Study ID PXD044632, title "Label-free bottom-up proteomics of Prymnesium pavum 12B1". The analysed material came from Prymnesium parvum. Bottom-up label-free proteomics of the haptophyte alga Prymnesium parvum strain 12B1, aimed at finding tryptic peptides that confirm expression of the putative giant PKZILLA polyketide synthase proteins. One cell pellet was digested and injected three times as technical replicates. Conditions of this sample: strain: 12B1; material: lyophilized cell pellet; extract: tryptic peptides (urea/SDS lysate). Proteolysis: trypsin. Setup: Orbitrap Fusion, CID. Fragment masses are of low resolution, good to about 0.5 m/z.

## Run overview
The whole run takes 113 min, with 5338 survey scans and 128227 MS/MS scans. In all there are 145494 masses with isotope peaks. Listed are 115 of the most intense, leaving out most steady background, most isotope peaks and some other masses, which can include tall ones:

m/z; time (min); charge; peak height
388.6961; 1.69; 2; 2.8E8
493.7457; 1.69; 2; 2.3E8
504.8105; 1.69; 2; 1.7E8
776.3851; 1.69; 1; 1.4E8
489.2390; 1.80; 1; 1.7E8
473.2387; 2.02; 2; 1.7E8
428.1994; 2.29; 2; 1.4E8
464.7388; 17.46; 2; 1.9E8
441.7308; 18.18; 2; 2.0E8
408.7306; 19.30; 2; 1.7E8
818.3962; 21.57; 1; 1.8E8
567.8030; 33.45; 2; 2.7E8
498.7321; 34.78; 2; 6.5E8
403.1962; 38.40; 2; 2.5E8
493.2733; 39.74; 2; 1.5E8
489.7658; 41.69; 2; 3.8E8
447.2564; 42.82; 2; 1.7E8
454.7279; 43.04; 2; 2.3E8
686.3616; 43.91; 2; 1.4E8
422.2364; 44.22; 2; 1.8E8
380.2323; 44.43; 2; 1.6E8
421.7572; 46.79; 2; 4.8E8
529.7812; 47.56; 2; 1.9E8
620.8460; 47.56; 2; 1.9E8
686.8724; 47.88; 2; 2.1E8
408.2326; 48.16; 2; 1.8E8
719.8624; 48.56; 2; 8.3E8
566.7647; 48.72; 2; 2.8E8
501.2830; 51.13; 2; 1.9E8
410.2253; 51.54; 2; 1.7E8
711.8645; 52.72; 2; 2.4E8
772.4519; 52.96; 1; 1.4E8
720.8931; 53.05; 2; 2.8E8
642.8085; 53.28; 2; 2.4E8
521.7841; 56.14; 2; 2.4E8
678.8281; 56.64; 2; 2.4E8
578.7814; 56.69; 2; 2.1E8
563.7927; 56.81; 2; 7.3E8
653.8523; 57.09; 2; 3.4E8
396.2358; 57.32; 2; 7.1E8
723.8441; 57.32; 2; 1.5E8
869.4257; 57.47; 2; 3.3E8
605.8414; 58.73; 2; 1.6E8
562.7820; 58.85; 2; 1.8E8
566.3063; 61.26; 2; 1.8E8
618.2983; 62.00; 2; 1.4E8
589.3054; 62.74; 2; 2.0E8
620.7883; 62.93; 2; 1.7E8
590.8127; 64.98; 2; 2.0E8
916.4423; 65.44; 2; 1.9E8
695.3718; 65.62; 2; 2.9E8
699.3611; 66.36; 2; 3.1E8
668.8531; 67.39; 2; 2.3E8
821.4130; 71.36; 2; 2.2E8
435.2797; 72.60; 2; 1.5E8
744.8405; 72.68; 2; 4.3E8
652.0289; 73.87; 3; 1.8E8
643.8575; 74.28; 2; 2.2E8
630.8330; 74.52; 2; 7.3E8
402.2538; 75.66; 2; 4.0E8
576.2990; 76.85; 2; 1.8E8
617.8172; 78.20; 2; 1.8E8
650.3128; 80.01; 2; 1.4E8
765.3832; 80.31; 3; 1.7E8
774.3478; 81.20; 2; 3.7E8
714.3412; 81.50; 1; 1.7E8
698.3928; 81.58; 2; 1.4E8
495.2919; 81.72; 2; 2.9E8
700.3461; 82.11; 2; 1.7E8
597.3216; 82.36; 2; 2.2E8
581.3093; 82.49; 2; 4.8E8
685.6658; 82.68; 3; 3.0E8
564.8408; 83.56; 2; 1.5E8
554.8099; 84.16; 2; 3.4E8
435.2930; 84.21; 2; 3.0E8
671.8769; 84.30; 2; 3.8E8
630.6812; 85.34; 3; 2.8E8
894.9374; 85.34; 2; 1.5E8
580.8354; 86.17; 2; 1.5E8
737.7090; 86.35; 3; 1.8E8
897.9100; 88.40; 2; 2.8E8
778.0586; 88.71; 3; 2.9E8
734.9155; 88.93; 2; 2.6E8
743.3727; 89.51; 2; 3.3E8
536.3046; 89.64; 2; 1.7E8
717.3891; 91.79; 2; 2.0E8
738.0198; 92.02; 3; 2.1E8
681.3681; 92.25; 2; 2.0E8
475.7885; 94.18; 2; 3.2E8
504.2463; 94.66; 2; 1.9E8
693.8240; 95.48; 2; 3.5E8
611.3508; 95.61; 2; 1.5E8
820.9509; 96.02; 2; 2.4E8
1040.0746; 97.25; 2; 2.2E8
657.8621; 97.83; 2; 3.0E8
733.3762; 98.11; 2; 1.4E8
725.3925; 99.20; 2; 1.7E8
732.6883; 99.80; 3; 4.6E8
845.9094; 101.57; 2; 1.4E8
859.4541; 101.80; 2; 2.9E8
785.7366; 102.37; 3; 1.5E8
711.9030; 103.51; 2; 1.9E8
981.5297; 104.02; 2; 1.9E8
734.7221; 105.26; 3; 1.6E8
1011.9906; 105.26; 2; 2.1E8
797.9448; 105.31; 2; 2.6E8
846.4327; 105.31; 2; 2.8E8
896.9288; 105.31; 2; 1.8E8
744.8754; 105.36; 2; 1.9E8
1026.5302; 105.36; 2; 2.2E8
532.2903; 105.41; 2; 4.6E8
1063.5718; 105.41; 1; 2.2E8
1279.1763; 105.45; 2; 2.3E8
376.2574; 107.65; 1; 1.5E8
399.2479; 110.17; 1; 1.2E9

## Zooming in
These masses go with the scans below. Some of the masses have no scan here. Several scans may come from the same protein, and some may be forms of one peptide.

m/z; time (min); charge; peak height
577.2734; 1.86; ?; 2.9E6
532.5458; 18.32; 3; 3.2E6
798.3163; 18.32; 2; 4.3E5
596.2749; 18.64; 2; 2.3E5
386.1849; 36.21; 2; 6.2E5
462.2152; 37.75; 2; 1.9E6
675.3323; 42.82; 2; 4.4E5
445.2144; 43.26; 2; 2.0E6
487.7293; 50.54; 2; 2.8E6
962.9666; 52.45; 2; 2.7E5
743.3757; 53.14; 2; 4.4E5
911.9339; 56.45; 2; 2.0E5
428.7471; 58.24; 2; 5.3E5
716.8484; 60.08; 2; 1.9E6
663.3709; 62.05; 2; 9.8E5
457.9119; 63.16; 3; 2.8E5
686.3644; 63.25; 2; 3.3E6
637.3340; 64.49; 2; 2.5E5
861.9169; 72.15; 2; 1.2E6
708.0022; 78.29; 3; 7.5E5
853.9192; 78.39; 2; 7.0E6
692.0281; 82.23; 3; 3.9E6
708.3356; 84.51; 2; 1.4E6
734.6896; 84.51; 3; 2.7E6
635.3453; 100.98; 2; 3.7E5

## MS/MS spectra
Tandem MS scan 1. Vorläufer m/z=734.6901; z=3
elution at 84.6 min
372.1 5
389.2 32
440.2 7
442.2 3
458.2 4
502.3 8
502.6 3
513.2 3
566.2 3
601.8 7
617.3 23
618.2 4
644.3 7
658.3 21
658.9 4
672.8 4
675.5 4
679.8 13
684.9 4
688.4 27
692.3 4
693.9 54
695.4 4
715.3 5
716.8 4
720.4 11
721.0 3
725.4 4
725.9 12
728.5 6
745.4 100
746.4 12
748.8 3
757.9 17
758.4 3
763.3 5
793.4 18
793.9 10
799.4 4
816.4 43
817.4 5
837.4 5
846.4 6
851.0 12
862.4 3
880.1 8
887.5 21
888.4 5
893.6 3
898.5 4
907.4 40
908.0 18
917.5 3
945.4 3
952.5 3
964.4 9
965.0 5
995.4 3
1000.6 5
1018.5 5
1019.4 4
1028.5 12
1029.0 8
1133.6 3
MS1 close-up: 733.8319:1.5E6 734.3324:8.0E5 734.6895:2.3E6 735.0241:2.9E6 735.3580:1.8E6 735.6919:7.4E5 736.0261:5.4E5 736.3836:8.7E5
Rank 1: FDDKDPGAVDAALAAGADINQK
Conf.: firm, 99%
Assigned peaks: y(3) = 389.2 | y(4) = 502.3 | y(5) = 617.3 | y(6) = 688.4 | y(7) = 745.4 | y(8) = 816.4 | y(9) = 887.5 | y(10) = 1000.6 | b(8) = 846.4 | b(9) = 945.4 | b(11)^2+ = 566.2 | b(12)^2+ = 601.8 | b(13)^2+ = 658.3 | b(14)^2+ = 693.9 | b(16)^2+ = 757.9 | b(17)^2+ = 793.4 | b(18)^2+ = 851.0 | b(19)^2+ = 907.4 | b(20)^2+ = 964.4 | y(8)-NH3 = 799.4 | b(15)-H2O^2+ = 720.4 | b(21)^2+ or y(21)^2+ = 1028.5 | y(5) M+1 = 618.2 | y(7) M+1 = 746.4 | y(8) M+1 = 817.4 | y(9) M+1 = 888.4

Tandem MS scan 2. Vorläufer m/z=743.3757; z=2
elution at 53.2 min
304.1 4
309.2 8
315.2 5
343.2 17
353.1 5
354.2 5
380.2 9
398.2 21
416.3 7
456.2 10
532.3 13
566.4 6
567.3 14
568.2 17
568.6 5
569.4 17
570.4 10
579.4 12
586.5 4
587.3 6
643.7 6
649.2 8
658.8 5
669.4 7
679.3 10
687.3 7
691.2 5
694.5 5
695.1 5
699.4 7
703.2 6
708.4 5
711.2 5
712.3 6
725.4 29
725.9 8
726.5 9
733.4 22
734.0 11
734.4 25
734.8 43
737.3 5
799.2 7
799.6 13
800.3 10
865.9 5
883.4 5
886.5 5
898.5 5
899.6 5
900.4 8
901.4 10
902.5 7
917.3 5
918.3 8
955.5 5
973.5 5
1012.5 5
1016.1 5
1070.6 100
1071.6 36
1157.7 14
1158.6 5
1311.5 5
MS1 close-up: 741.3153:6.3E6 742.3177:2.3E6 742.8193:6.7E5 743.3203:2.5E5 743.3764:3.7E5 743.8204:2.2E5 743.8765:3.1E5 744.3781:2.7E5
Rank 1: VASASPSSPAVDLER
Conf.: firm, 99%
Assigned peaks: y(2) = 304.1 | y(4) = 532.3 | y(7) = 799.6 | y(8) = 886.5 | y(9) = 973.5 | y(10) = 1070.6 | y(11) = 1157.7 | y(11)^2+ = 579.4 | b(5) = 416.3 | b(8) = 687.3 | y(9)-H2O = 955.5 | b(5)-H2O = 398.2 | b(8)-H2O = 669.4 | parent-H2O^2+ = 734.8 | y(10) M+1 = 1071.6 | y(11) M+1 = 1158.6

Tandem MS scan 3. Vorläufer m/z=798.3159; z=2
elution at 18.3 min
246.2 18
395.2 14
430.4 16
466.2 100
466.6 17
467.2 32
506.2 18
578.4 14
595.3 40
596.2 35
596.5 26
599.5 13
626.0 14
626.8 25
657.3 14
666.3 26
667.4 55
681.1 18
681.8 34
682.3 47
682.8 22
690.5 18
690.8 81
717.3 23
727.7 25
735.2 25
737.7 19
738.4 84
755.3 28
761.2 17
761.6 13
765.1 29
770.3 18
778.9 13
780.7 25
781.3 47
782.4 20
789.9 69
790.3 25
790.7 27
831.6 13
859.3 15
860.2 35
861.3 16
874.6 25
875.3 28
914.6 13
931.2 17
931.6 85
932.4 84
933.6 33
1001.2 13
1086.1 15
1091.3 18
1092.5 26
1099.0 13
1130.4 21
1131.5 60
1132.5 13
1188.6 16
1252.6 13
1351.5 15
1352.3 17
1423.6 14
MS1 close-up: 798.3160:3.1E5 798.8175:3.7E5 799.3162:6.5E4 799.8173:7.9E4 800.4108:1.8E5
Rank 1: SEQC[Carbamidomethyl]C[Carbamidomethyl]GHAAEGYAR
Conf.: firm, 99%
Assigned peaks: y(2) = 246.2 | y(4) = 466.2 | y(5) = 595.3 | y(6) = 666.3 | y(8) = 874.6 | y(9) = 931.6 | y(10) = 1091.3 | y(12)^2+ = 690.5 | b(7) = 859.3 | b(7)^2+ = 430.4 | b(9) = 1001.2 | b(10) = 1130.4 | y(5)-NH3 = 578.4 | y(9)-NH3 = 914.6

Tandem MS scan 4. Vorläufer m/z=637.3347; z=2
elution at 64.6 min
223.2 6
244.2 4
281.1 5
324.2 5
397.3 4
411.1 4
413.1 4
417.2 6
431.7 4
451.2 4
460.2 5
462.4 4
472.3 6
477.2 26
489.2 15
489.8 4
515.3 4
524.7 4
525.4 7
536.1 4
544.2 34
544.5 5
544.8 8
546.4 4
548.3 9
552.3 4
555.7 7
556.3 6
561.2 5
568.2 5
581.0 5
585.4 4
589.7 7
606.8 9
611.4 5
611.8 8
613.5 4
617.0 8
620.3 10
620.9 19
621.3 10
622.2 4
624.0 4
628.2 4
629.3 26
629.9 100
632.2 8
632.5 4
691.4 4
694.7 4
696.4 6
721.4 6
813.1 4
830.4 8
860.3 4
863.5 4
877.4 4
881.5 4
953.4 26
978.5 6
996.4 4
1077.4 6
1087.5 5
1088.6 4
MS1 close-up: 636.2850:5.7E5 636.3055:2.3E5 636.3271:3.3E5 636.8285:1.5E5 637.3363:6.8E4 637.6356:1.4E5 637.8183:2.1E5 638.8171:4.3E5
Rank 1: unknown

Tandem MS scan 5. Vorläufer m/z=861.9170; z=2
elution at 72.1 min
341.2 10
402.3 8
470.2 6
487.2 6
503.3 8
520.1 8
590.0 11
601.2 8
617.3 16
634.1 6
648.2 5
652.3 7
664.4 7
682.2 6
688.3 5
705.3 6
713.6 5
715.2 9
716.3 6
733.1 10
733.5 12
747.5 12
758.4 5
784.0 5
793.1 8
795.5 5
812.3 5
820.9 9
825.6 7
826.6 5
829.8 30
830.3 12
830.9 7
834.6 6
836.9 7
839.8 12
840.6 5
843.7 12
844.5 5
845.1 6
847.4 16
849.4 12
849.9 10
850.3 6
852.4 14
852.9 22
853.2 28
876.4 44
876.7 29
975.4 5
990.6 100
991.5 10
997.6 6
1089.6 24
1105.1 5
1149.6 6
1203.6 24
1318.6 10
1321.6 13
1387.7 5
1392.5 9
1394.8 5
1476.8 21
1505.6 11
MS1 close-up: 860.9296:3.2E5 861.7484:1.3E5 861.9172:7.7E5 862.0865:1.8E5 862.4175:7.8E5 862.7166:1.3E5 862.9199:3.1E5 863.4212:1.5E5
Rank 1: M[Oxidation]VGTDNVNPDYVALAK
Conf.: firm, 99%
Assigned peaks: y(4) = 402.3 | y(6) = 664.4 | y(8) = 876.4 | y(9) = 990.6 | y(10) = 1089.6 | y(11) = 1203.6 | y(12) = 1318.6 | y(14) = 1476.8 | b(5) = 520.1 | b(6) = 634.1 | b(7) = 733.5 | b(8) = 847.4 | b(12) = 1321.6 | b(13) = 1392.5 | b(14) = 1505.6 | b(6)-NH3 = 617.3 | b(7)-H2O = 715.2 | b(8)-NH3 = 830.3 | a(7) = 705.3 | parent-H2O^2+ = 853.2 | y(9) M+1 = 991.5

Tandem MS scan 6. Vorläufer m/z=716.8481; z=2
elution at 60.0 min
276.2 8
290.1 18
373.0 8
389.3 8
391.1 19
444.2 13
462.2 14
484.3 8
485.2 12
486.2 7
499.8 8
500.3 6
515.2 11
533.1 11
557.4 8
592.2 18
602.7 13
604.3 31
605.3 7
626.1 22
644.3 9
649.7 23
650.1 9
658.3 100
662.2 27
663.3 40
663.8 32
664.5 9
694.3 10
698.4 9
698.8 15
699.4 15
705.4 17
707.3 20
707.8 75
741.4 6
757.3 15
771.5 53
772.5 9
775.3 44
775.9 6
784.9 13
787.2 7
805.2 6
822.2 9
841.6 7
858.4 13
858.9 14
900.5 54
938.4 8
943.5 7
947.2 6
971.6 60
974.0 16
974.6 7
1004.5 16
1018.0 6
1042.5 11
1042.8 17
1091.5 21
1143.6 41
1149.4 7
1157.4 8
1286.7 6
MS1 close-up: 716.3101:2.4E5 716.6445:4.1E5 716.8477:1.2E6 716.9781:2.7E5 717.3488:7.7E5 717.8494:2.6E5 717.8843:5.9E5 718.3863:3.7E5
Rank 1: C[Carbamidomethyl]ETAAELPATIEK
Conf.: firm, 99%
Assigned peaks: y(2) = 276.2 | y(3) = 389.3 | y(6) = 658.3 | y(7) = 771.5 | y(8) = 900.5 | y(9) = 971.6 | y(10) = 1042.5 | y(11) = 1143.6 | b(2) = 290.1 | b(3) = 391.1 | b(4) = 462.2 | b(5) = 533.1 | b(6) = 662.2 | b(7) = 775.3 | b(9) = 943.5 | b(11) = 1157.4 | b(12) = 1286.7 | b(4)-H2O = 444.2 | b(5)-H2O = 515.2 | b(6)-H2O = 644.3 | b(7)-H2O = 757.3 | parent-H2O^2+ = 707.8 | y(7) M+1 = 772.5

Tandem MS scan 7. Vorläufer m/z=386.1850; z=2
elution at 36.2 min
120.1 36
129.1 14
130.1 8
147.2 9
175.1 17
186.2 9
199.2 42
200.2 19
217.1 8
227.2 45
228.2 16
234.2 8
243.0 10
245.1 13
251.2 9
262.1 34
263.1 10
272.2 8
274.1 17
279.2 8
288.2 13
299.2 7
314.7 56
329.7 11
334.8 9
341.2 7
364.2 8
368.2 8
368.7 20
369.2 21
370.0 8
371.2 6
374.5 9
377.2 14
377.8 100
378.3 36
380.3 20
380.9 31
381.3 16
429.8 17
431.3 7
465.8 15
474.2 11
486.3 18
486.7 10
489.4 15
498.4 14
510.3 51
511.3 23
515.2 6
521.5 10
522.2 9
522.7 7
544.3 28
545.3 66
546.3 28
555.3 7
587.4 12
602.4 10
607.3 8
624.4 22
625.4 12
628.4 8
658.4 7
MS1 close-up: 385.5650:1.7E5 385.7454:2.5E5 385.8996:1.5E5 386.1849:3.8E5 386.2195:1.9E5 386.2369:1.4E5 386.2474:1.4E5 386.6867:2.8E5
Rank 1: no peptide assigned

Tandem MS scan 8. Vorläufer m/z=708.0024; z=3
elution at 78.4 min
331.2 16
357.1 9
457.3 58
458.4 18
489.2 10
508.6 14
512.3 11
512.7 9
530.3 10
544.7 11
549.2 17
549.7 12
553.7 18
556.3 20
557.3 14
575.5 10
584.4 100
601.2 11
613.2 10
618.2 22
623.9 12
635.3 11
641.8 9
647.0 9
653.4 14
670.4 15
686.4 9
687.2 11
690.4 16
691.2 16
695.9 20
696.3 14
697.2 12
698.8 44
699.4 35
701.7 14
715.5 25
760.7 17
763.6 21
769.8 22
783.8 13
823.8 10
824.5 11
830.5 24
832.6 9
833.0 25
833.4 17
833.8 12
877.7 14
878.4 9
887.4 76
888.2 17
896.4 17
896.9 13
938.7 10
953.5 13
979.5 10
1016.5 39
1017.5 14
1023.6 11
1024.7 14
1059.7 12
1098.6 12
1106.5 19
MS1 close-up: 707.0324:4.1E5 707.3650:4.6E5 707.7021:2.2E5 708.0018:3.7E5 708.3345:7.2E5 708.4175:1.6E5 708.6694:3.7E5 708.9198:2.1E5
Rank 1: FDDKLEQTEEGDMPGVIAK
Conf.: good, 90%
Assigned peaks: y(3) = 331.2 | y(6) = 584.4 | y(7) = 715.5 | y(8) = 830.5 | y(9) = 887.4 | y(10) = 1016.5 | y(12)^2+ = 623.9 | b(9) = 1106.5 | b(9)^2+ = 553.7 | b(10)^2+ = 618.2 | b(11)^2+ = 647.0 | b(13)^2+ = 769.8 | b(16)^2+ = 896.4 | b(4)-NH3 or b(8)^2+ = 489.2 | y(10) M+1 = 1017.5

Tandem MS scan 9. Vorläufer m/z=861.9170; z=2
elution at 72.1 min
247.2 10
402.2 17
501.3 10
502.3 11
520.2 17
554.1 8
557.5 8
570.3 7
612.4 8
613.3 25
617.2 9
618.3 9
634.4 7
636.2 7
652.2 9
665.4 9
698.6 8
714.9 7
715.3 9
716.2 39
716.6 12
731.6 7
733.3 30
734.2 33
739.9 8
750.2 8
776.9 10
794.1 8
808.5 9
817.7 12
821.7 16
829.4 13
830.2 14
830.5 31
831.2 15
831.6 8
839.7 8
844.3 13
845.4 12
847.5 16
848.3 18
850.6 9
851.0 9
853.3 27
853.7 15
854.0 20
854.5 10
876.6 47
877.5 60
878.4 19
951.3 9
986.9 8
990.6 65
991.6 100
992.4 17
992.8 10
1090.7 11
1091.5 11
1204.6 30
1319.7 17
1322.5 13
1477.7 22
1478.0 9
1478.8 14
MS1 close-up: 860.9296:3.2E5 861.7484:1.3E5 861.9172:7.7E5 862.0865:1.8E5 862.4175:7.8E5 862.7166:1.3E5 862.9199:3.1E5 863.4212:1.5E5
The same precursor as scan 5 and at about the same time. Recurring here: that scan's b(5), b(6), b(7), b(8), y(4), y(8) and y(9).
Rank 1: M[Oxidation]VGTDNVNPDYVALAK
Conf.: good, 90%
Assigned peaks: y(4) = 402.2 | y(5) = 501.3 | y(8) = 876.6 | y(9) = 990.6 | b(2) = 247.2 | b(5) = 520.2 | b(6) = 634.4 | b(7) = 733.3 | b(8) = 847.5 | b(5)-H2O = 502.3 | b(6)-NH3 = 617.2 | b(7)-H2O = 715.3 | b(7)-NH3 = 716.2 | b(8)-H2O = 829.4 | b(11)-H2O = 1204.6 | a(14) = 1477.7

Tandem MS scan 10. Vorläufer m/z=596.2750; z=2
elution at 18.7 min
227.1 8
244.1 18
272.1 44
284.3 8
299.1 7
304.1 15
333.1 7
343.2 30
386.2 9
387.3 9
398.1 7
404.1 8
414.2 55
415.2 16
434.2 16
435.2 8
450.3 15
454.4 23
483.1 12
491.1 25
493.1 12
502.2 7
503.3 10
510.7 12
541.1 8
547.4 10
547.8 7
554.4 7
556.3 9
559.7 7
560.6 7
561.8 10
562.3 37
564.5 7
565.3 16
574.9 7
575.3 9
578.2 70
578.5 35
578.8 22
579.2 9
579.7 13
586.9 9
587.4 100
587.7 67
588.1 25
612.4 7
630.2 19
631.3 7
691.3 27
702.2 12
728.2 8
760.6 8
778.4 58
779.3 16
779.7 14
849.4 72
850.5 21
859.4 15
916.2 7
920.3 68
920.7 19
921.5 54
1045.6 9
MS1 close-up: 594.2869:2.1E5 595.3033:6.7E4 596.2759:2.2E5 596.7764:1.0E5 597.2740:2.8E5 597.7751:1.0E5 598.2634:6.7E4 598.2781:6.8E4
Rank 1: DGVAASEAGTGEK
Conf.: firm, 99%
Assigned peaks: y(3) = 333.1 | y(4) = 434.2 | y(5) = 491.1 | y(6) = 562.3 | y(7) = 691.3 | y(8) = 778.4 | y(9) = 849.4 | y(10) = 920.3 | b(3) = 272.1 | b(4) = 343.2 | b(5) = 414.2 | b(7) = 630.2 | b(10) = 859.4 | b(12) = 1045.6 | b(7)-H2O = 612.4 | a(3) = 244.1 | a(5) = 386.2 | parent-H2O^2+ = 587.4 | b(5) M+1 = 415.2 | b(7) M+1 = 631.3 | y(8) M+1 = 779.3 | y(9) M+1 = 850.5

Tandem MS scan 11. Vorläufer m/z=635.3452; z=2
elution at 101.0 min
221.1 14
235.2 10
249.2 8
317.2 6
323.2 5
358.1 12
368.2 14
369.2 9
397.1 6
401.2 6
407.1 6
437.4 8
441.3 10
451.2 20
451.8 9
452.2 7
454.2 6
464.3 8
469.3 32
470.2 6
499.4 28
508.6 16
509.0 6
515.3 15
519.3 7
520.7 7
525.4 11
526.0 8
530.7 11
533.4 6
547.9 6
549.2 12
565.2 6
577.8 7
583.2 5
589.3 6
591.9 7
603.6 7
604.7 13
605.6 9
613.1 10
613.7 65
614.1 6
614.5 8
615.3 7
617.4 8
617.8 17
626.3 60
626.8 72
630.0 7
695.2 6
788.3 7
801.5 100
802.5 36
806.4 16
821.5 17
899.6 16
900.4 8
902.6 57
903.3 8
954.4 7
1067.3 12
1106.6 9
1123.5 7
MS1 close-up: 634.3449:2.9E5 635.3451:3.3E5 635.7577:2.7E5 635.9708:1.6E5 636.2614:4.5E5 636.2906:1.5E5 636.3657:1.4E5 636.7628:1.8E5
Rank 1: YGFTPLM[Oxidation]LAIK
Conf.: good, 85%
Assigned peaks: y(7) = 801.5 | y(7)^2+ = 401.2 | y(8) = 902.6 | y(8)^2+ = 451.8 | y(9)^2+ = 525.4 | y(10) = 1106.6 | b(2) = 221.1 | b(3) = 368.2 | b(4) = 469.3 | b(10) = 1123.5 | b(4)-H2O = 451.2 | a(4) = 441.3 | parent-H2O^2+ = 626.8 | b(4) M+1 = 470.2 | y(7) M+1 = 802.5

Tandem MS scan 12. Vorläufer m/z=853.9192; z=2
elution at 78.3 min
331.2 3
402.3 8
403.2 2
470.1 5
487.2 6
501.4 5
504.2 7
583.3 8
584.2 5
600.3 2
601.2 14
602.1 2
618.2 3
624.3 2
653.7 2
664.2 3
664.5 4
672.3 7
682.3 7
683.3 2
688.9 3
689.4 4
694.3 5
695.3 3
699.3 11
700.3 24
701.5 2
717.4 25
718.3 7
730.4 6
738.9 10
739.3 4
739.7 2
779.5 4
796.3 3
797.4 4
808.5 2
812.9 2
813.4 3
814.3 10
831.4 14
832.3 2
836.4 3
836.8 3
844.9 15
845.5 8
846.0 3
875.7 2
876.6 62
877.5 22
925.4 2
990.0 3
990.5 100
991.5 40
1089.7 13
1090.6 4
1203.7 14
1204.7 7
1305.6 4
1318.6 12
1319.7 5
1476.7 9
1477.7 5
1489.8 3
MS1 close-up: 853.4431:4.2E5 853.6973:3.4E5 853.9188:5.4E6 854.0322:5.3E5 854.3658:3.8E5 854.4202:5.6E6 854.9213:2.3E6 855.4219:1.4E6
Relative to scan 5, the neutral mass is about 16.00 Da lighter. Shared peaks include that scan's y(4), y(6), y(8), y(9), y(10), y(11), y(12) and y(14). Shifted by that mass: scan 5's b(5) to 504.2, b(6) to 618.2, b(7) to 717.4, b(8) to 831.4, b(12) to 1305.6.
Rank 1: MVGTDNVNPDYVALAK
Conf.: firm, 99%
Assigned peaks: y(3) = 331.2 | y(4) = 402.3 | y(5) = 501.4 | y(6) = 664.5 | y(7) = 779.5 | y(8) = 876.6 | y(9) = 990.5 | y(10) = 1089.7 | y(11) = 1203.7 | y(12) = 1318.6 | y(14) = 1476.7 | y(14)^2+ = 738.9 | b(5) = 504.2 | b(6) = 618.2 | b(7) = 717.4 | b(8) = 831.4 | b(12) = 1305.6 | b(14) = 1489.8 | b(6)-H2O = 600.3 | b(6)-NH3 = 601.2 | b(7)-H2O = 699.3 | b(7)-NH3 = 700.3 | b(8)-H2O = 813.4 | b(8)-NH3 = 814.3 | a(7) = 689.4 | parent-H2O^2+ = 844.9 | y(4) M+1 = 403.2 | b(6)-NH3 M+1 = 602.1 | b(7)-NH3 M+1 = 701.5 | b(7) M+1 = 718.3 | b(8) M+1 = 832.3 | y(8) M+1 = 877.5 | y(9) M+1 = 991.5 | y(10) M+1 = 1090.6 | y(11) M+1 = 1204.7 | y(12) M+1 = 1319.7 | y(14) M+1 = 1477.7

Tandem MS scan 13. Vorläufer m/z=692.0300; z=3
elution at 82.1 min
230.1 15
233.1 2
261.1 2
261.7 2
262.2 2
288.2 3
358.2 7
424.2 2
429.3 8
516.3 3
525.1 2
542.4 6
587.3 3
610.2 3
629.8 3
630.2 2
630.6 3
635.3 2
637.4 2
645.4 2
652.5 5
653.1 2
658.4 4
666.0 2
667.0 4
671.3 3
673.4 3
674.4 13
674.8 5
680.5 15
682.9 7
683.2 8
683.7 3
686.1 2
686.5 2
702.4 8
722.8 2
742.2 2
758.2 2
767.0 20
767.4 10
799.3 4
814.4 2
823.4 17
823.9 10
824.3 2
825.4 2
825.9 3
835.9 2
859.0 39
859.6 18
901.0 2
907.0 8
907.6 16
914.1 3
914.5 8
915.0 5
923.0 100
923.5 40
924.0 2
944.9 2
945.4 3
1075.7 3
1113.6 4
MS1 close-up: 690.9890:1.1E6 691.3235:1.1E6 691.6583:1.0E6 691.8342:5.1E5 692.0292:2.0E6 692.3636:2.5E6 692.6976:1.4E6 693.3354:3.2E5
Rank 1: TQQAIEAIYQGLKPQEEK
Conf.: firm, 99%
Assigned peaks: y(5) = 630.2 | y(11)^2+ = 667.0 | y(12)^2+ = 702.4 | y(13)^2+ = 767.0 | y(14)^2+ = 823.4 | y(15)^2+ = 859.0 | y(16)^2+ = 923.0 | b(2) = 230.1 | b(3) = 358.2 | b(4) = 429.3 | b(5) = 542.4 | b(6) = 671.3 | y(4)-NH3 = 516.3

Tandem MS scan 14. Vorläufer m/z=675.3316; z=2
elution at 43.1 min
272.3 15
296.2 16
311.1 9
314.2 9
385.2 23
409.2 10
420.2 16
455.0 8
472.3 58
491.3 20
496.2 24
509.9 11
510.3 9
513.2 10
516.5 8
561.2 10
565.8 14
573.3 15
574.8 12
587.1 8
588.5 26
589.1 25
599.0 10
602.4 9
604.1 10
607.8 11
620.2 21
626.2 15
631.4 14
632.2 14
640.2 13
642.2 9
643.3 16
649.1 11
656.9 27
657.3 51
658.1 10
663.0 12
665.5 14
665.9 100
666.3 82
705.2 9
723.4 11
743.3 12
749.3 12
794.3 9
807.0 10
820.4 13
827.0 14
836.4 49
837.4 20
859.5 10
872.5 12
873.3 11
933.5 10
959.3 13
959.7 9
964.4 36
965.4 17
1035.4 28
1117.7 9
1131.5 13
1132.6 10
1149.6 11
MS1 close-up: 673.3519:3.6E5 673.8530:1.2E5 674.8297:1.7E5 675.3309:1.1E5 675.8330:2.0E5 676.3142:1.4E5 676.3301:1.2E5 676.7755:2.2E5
Rank 1: LSLAQSEEASDAK as its M+1 isotope
Conf.: firm, 99%
Assigned peaks: y(4) = 420.2 | y(5) = 491.3 | y(6) = 620.2 | y(7) = 749.3 | y(8) = 836.4 | y(9) = 964.4 | y(10) = 1035.4 | y(11)^2+ = 574.8 | b(3) = 314.2 | b(4) = 385.2 | b(5) = 513.2 | b(11) = 1131.5 | b(3)-H2O = 296.2 | b(5)-NH3 = 496.2 | parent-H2O^2+ = 665.9 | y(8) M+1 = 837.4 | y(9) M+1 = 965.4 | b(11) M+1 = 1132.6

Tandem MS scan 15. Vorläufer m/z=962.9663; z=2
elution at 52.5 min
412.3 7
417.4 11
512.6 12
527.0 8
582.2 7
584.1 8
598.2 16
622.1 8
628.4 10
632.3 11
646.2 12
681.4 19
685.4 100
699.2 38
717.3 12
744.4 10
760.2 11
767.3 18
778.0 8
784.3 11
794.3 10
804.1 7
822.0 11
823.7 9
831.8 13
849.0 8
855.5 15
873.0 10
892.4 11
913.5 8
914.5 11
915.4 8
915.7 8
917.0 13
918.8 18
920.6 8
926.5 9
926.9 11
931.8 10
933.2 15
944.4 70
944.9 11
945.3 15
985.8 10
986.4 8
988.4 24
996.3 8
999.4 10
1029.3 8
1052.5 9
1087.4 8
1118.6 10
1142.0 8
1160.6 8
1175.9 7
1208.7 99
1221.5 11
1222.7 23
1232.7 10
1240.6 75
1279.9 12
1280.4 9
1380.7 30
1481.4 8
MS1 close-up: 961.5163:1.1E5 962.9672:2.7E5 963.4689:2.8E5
Rank 1: AGDAETTAPNAAAVPVENAR
Conf.: good, 90%
Assigned peaks: y(6) = 685.4 | y(7) = 784.3 | y(8) = 855.5 | y(9) = 926.5 | y(12) = 1208.7 | y(13) = 1279.9 | y(14) = 1380.7 | b(7) = 646.2 | b(8) = 717.3 | b(11) = 999.4 | b(14) = 1240.6 | b(7)-H2O = 628.4 | b(8)-H2O = 699.2 | b(12)-H2O = 1052.5 | b(14)-H2O = 1222.7

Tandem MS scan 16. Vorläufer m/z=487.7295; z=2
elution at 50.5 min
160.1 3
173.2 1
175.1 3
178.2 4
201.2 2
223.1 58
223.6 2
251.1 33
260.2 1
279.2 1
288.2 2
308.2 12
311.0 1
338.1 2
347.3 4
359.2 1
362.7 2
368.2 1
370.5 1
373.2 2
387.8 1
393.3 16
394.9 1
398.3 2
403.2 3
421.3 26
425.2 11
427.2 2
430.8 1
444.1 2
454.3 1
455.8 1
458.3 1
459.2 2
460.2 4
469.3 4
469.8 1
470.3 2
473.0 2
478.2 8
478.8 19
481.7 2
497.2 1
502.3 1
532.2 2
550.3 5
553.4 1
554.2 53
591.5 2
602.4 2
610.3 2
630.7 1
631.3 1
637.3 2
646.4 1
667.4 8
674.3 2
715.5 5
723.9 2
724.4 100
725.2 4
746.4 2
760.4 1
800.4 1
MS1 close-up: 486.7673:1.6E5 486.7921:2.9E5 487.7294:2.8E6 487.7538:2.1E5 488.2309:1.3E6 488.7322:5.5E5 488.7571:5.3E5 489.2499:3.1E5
Rank 1: SYGIESYR
Conf.: firm, 99%
Assigned peaks: y(1) = 175.1 | y(2) = 338.1 | y(3) = 425.2 | y(4) = 554.2 | y(5) = 667.4 | y(6) = 724.4 | y(6)^2+ = 362.7 | b(2) = 251.1 | b(3) = 308.2 | b(4) = 421.3 | b(5) = 550.3 | b(4)-H2O = 403.2 | a(2) = 223.1 | a(4) = 393.3 | parent-H2O^2+ = 478.8

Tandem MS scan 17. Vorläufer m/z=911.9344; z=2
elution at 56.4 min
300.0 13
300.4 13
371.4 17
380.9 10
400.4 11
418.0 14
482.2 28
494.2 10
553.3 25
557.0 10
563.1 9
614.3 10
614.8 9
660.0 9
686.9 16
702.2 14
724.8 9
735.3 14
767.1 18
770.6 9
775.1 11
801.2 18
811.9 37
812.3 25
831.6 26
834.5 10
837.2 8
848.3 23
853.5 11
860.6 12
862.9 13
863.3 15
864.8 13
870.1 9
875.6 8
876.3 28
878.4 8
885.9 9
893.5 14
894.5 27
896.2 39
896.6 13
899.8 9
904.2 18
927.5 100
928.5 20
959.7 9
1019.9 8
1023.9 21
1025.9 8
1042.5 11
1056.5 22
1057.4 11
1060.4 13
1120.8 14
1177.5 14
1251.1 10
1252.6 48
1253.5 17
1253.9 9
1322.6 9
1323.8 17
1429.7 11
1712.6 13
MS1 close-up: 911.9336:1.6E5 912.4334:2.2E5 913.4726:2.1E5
Rank 1: EAPSDAPVEPAGPISEEK
Conf.: good, 90%
Assigned peaks: y(6) = 702.2 | y(9) = 927.5 | y(10) = 1056.5 | y(12) = 1252.6 | y(13) = 1323.8 | y(16)^2+ = 811.9 | b(8) = 767.1 | b(9) = 896.2 | b(5)-H2O = 482.2 | b(6)-H2O = 553.3 | b(9)-H2O = 878.4 | y(9) M+1 = 928.5 | y(10) M+1 = 1057.4 | y(12) M+1 = 1253.5

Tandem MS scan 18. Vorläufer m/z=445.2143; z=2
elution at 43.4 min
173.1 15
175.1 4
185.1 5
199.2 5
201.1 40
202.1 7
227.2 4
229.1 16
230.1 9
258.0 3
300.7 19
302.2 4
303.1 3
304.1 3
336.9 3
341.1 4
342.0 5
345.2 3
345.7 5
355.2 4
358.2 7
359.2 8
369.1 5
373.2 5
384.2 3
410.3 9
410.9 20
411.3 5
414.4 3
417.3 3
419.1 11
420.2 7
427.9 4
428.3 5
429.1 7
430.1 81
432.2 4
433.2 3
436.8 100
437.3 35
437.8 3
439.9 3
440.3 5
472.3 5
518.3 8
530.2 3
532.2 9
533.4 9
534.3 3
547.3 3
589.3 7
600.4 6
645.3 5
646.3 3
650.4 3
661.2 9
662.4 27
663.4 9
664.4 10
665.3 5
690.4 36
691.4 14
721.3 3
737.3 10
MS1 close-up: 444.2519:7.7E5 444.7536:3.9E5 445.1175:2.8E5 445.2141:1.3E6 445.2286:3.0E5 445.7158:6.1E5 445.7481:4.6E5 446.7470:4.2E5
Rank 1: unassigned

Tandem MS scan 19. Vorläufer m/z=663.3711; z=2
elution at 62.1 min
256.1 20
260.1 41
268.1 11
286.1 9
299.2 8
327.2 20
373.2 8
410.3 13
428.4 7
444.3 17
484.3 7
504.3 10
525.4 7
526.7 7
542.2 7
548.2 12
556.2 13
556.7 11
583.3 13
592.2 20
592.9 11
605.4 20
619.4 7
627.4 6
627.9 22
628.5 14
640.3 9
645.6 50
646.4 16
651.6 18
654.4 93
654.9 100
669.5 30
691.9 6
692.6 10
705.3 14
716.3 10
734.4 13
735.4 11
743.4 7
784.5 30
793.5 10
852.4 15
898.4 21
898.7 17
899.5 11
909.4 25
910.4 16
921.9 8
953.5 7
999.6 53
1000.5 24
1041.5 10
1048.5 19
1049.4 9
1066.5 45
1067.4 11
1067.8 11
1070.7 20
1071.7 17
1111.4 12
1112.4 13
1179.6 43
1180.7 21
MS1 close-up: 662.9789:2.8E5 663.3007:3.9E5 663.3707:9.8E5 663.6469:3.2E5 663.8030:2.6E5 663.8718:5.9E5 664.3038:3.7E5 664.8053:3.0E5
Rank 1: AALATNDPQAIIK
Conf.: firm, 99%
Assigned peaks: y(2) = 260.1 | y(3) = 373.2 | y(4) = 444.3 | y(6) = 669.5 | y(7) = 784.5 | y(9) = 999.6 | y(10) = 1070.7 | y(12)^2+ = 627.9 | b(3) = 256.1 | b(4) = 327.2 | b(5) = 428.4 | b(6) = 542.2 | b(10) = 953.5 | b(11) = 1066.5 | b(12) = 1179.6 | b(5)-H2O = 410.3 | b(6)-NH3 = 525.4 | b(7)-NH3 = 640.3 | b(11)-H2O = 1048.5 | a(4) = 299.2 | parent-H2O^2+ = 654.4 | y(9) M+1 = 1000.5 | b(11)-H2O M+1 = 1049.4 | b(11) M+1 = 1067.4 | y(10) M+1 = 1071.7 | b(12) M+1 = 1180.7

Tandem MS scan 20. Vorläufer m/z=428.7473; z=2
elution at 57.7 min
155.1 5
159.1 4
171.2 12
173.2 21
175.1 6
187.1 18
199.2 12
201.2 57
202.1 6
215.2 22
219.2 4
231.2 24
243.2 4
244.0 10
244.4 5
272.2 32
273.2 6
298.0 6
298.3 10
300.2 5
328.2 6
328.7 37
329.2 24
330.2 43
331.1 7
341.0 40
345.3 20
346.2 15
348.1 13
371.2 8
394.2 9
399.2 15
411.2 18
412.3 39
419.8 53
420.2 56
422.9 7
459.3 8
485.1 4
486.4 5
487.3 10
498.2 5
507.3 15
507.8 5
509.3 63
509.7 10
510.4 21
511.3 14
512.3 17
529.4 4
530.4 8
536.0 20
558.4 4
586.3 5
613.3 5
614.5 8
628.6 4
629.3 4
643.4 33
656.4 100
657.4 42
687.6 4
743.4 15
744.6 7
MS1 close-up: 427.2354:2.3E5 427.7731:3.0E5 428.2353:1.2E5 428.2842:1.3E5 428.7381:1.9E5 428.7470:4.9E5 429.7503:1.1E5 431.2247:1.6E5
Rank 1: LSFPPAPK
Conf.: good, 95%
Assigned peaks: y(2) = 244.0 | y(4) = 412.3 | y(5) = 509.3 | y(6) = 656.4 | y(6)^2+ = 328.7 | y(7) = 743.4 | b(2) = 201.2 | b(3) = 348.1 | b(6) = 613.3 | b(3)-H2O = 330.2 | a(2) = 173.2 | parent-H2O^2+ = 420.2 | y(6) M+1 = 657.4 | y(7) M+1 = 744.6

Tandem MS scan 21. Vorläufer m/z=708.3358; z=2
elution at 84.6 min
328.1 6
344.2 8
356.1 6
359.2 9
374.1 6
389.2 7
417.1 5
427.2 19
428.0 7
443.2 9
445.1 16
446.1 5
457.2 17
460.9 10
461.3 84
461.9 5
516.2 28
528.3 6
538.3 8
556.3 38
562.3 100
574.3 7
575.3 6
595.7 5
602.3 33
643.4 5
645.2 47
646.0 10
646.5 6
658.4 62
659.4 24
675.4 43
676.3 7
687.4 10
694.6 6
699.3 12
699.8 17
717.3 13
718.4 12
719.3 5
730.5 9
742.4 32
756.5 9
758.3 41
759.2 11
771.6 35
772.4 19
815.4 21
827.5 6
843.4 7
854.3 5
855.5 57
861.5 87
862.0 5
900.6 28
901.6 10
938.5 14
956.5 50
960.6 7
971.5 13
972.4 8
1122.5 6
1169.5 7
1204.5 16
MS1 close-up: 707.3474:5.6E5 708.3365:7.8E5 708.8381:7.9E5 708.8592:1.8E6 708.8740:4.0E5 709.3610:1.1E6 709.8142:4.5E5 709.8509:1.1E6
Against scan 6, this peptide measures about 17.02 Da lighter. The peaks in common include that scan's y(3), y(6), y(7), y(8) and y(9). Moved by the same mass: scan 6's b(3) to 374.1, b(4) to 445.1, b(5) to 516.2, b(6) to 645.2, b(7) to 758.3.
Rank 1: C[Pyro-carbamidomethyl]ETAAELPATIEK
Conf.: fair, 70%
Assigned peaks: y(3) = 389.2 | y(6) = 658.4 | y(7) = 771.6 | y(8) = 900.6 | y(9) = 971.5 | b(3) = 374.1 | b(4) = 445.1 | b(5) = 516.2 | b(6) = 645.2 | b(7) = 758.3 | b(8) = 855.5 | b(3)-H2O = 356.1 | b(4)-H2O = 427.2 | b(11)-H2O = 1122.5 | a(4) = 417.1 | a(8) = 827.5 | parent-H2O^2+ = 699.3 | b(4)-H2O M+1 = 428.0 | b(4) M+1 = 446.1 | y(6) M+1 = 659.4 | b(7) M+1 = 759.2 | y(7) M+1 = 772.4 | y(8) M+1 = 901.6 | y(9) M+1 = 972.4

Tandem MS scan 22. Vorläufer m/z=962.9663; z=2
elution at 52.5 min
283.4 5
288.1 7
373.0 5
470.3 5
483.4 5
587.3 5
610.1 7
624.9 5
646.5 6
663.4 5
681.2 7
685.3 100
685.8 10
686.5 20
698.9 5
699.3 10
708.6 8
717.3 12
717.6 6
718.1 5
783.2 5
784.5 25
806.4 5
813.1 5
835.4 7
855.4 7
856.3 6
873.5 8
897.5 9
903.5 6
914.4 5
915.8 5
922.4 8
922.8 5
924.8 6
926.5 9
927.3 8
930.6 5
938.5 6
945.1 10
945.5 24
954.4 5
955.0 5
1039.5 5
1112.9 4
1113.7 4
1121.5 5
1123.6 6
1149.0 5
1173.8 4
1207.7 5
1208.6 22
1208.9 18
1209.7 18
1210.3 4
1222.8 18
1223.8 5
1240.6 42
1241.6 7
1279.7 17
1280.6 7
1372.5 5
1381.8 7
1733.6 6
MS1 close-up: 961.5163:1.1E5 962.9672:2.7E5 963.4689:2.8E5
The same precursor as scan 15 and at about the same time. The peaks in common include scan 15's b(8), b(14), y(6), y(7), y(8), y(9), y(12) and y(13).
Rank 1: AGDAETTAPNAAAVPVENAR
Conf.: good, 90%
Assigned peaks: y(6) = 685.3 | y(7) = 784.5 | y(8) = 855.4 | y(9) = 926.5 | y(12) = 1208.6 | y(13) = 1279.7 | b(7) = 646.5 | b(8) = 717.3 | b(14) = 1240.6 | b(8)-H2O = 699.3 | b(13)-H2O = 1123.6 | b(14)-H2O = 1222.8 | b(14)-H2O M+1 = 1223.8 | b(14) M+1 = 1241.6 | y(13) M+1 = 1280.6

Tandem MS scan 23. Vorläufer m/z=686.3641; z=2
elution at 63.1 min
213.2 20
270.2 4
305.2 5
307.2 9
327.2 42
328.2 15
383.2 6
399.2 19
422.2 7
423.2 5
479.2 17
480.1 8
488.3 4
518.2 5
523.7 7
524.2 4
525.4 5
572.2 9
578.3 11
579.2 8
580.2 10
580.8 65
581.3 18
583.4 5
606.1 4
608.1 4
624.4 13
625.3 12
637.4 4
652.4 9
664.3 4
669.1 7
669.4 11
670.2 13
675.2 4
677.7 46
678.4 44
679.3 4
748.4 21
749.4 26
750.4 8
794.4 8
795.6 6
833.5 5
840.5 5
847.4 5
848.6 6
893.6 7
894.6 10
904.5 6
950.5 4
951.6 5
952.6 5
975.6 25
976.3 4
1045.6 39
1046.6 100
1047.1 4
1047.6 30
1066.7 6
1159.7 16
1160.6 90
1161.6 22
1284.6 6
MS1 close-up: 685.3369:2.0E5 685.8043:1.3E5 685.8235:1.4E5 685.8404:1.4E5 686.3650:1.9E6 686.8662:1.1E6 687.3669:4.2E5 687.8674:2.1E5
Rank 1: VINPTVAVVGDC[Carbamidomethyl]K
Conf.: firm, 99%
Assigned peaks: y(2) = 307.2 | y(3) = 422.2 | y(4) = 479.2 | y(5) = 578.3 | y(7) = 748.4 | y(8) = 847.4 | y(10) = 1045.6 | y(11) = 1159.7 | y(11)^2+ = 580.8 | b(2) = 213.2 | b(3) = 327.2 | b(5) = 525.4 | b(6) = 624.4 | b(8) = 794.4 | b(9) = 893.6 | b(10) = 950.5 | parent-H2O^2+ = 677.7

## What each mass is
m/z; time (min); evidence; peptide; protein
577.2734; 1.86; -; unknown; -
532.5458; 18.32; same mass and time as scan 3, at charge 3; SEQC[Carbamidomethyl]C[Carbamidomethyl]GHAAEGYAR; Acetolactate synthase (A0AB34J562)
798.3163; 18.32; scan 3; SEQC[Carbamidomethyl]C[Carbamidomethyl]GHAAEGYAR; Acetolactate synthase (A0AB34J562)
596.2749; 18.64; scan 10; DGVAASEAGTGEK; Methyl-accepting transducer domain-containing protein (A0AB34IFM5)
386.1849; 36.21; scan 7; unknown; -
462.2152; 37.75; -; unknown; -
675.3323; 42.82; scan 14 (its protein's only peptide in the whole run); LSLAQSEEASDAK as its M+1 isotope; Non-specific serine/threonine protein kinase (A0AB34IRW0) (rests on one peptide)
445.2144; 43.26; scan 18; unknown; -
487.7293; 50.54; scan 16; SYGIESYR; Acetolactate synthase (A0AB34J562)
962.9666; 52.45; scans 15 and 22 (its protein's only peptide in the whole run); AGDAETTAPNAAAVPVENAR; Ndc10 domain-containing protein (A0AB34JQC6) (rests on one peptide)
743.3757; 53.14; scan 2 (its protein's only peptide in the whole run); VASASPSSPAVDLER; RGS domain-containing protein (A0AB34JM56) (rests on one peptide)
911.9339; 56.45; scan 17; EAPSDAPVEPAGPISEEK; Methyl-accepting transducer domain-containing protein (A0AB34IFM5)
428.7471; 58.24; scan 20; LSFPPAPK; Ankyrin repeat domain-containing protein (A0AB34JKX2)
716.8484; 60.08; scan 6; C[Carbamidomethyl]ETAAELPATIEK; Acetolactate synthase (A0AB34J562)
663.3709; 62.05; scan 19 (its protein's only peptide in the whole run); AALATNDPQAIIK; Uncharacterized protein (A0AB34J8J3) (rests on one peptide)
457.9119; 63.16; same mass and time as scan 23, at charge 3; VINPTVAVVGDC[Carbamidomethyl]K; Acetolactate synthase (A0AB34J562)
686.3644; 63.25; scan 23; VINPTVAVVGDC[Carbamidomethyl]K; Acetolactate synthase (A0AB34J562)
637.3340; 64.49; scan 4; unknown; -
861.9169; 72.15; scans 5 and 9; M[Oxidation]VGTDNVNPDYVALAK; Acetolactate synthase (A0AB34J562)
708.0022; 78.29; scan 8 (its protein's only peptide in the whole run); FDDKLEQTEEGDMPGVIAK; FACT complex subunit SSRP1 (A0AB34JRZ7) (rests on one peptide)
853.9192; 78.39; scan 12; MVGTDNVNPDYVALAK; Acetolactate synthase (A0AB34J562)
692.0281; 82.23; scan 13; TQQAIEAIYQGLKPQEEK; Acetolactate synthase (A0AB34J562)
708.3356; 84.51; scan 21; C[Pyro-carbamidomethyl]ETAAELPATIEK (uncertain); Acetolactate synthase (A0AB34J562), if the peptide is right
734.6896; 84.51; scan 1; FDDKDPGAVDAALAAGADINQK; Ankyrin repeat domain-containing protein (A0AB34JKX2)
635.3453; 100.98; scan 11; YGFTPLM[Oxidation]LAIK; Ankyrin repeat domain-containing protein (A0AB34JKX2)

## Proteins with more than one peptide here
- Scans 1, 11 and 20: 3 peptides of Ankyrin repeat domain-containing protein (AB1Y20_021219, A0AB34JKX2). These scans cover residues 46-67, 70-80 and 170-177 of its 188 residues.
- Scans 3, 5, 6, 9, 12, 13, 16 and 23: 6 peptides of Acetolactate synthase (AB1Y20_005076, A0AB34J562). These scans cover residues 89-102, 354-366, 409-426 and 531-567 of its 621 residues. Scan 21 may belong here too.
- Scans 10 and 17: 2 peptides of Methyl-accepting transducer domain-containing protein (AB1Y20_016270, A0AB34IFM5). These scans cover residues 285-297 and 423-440 of its 1086 residues.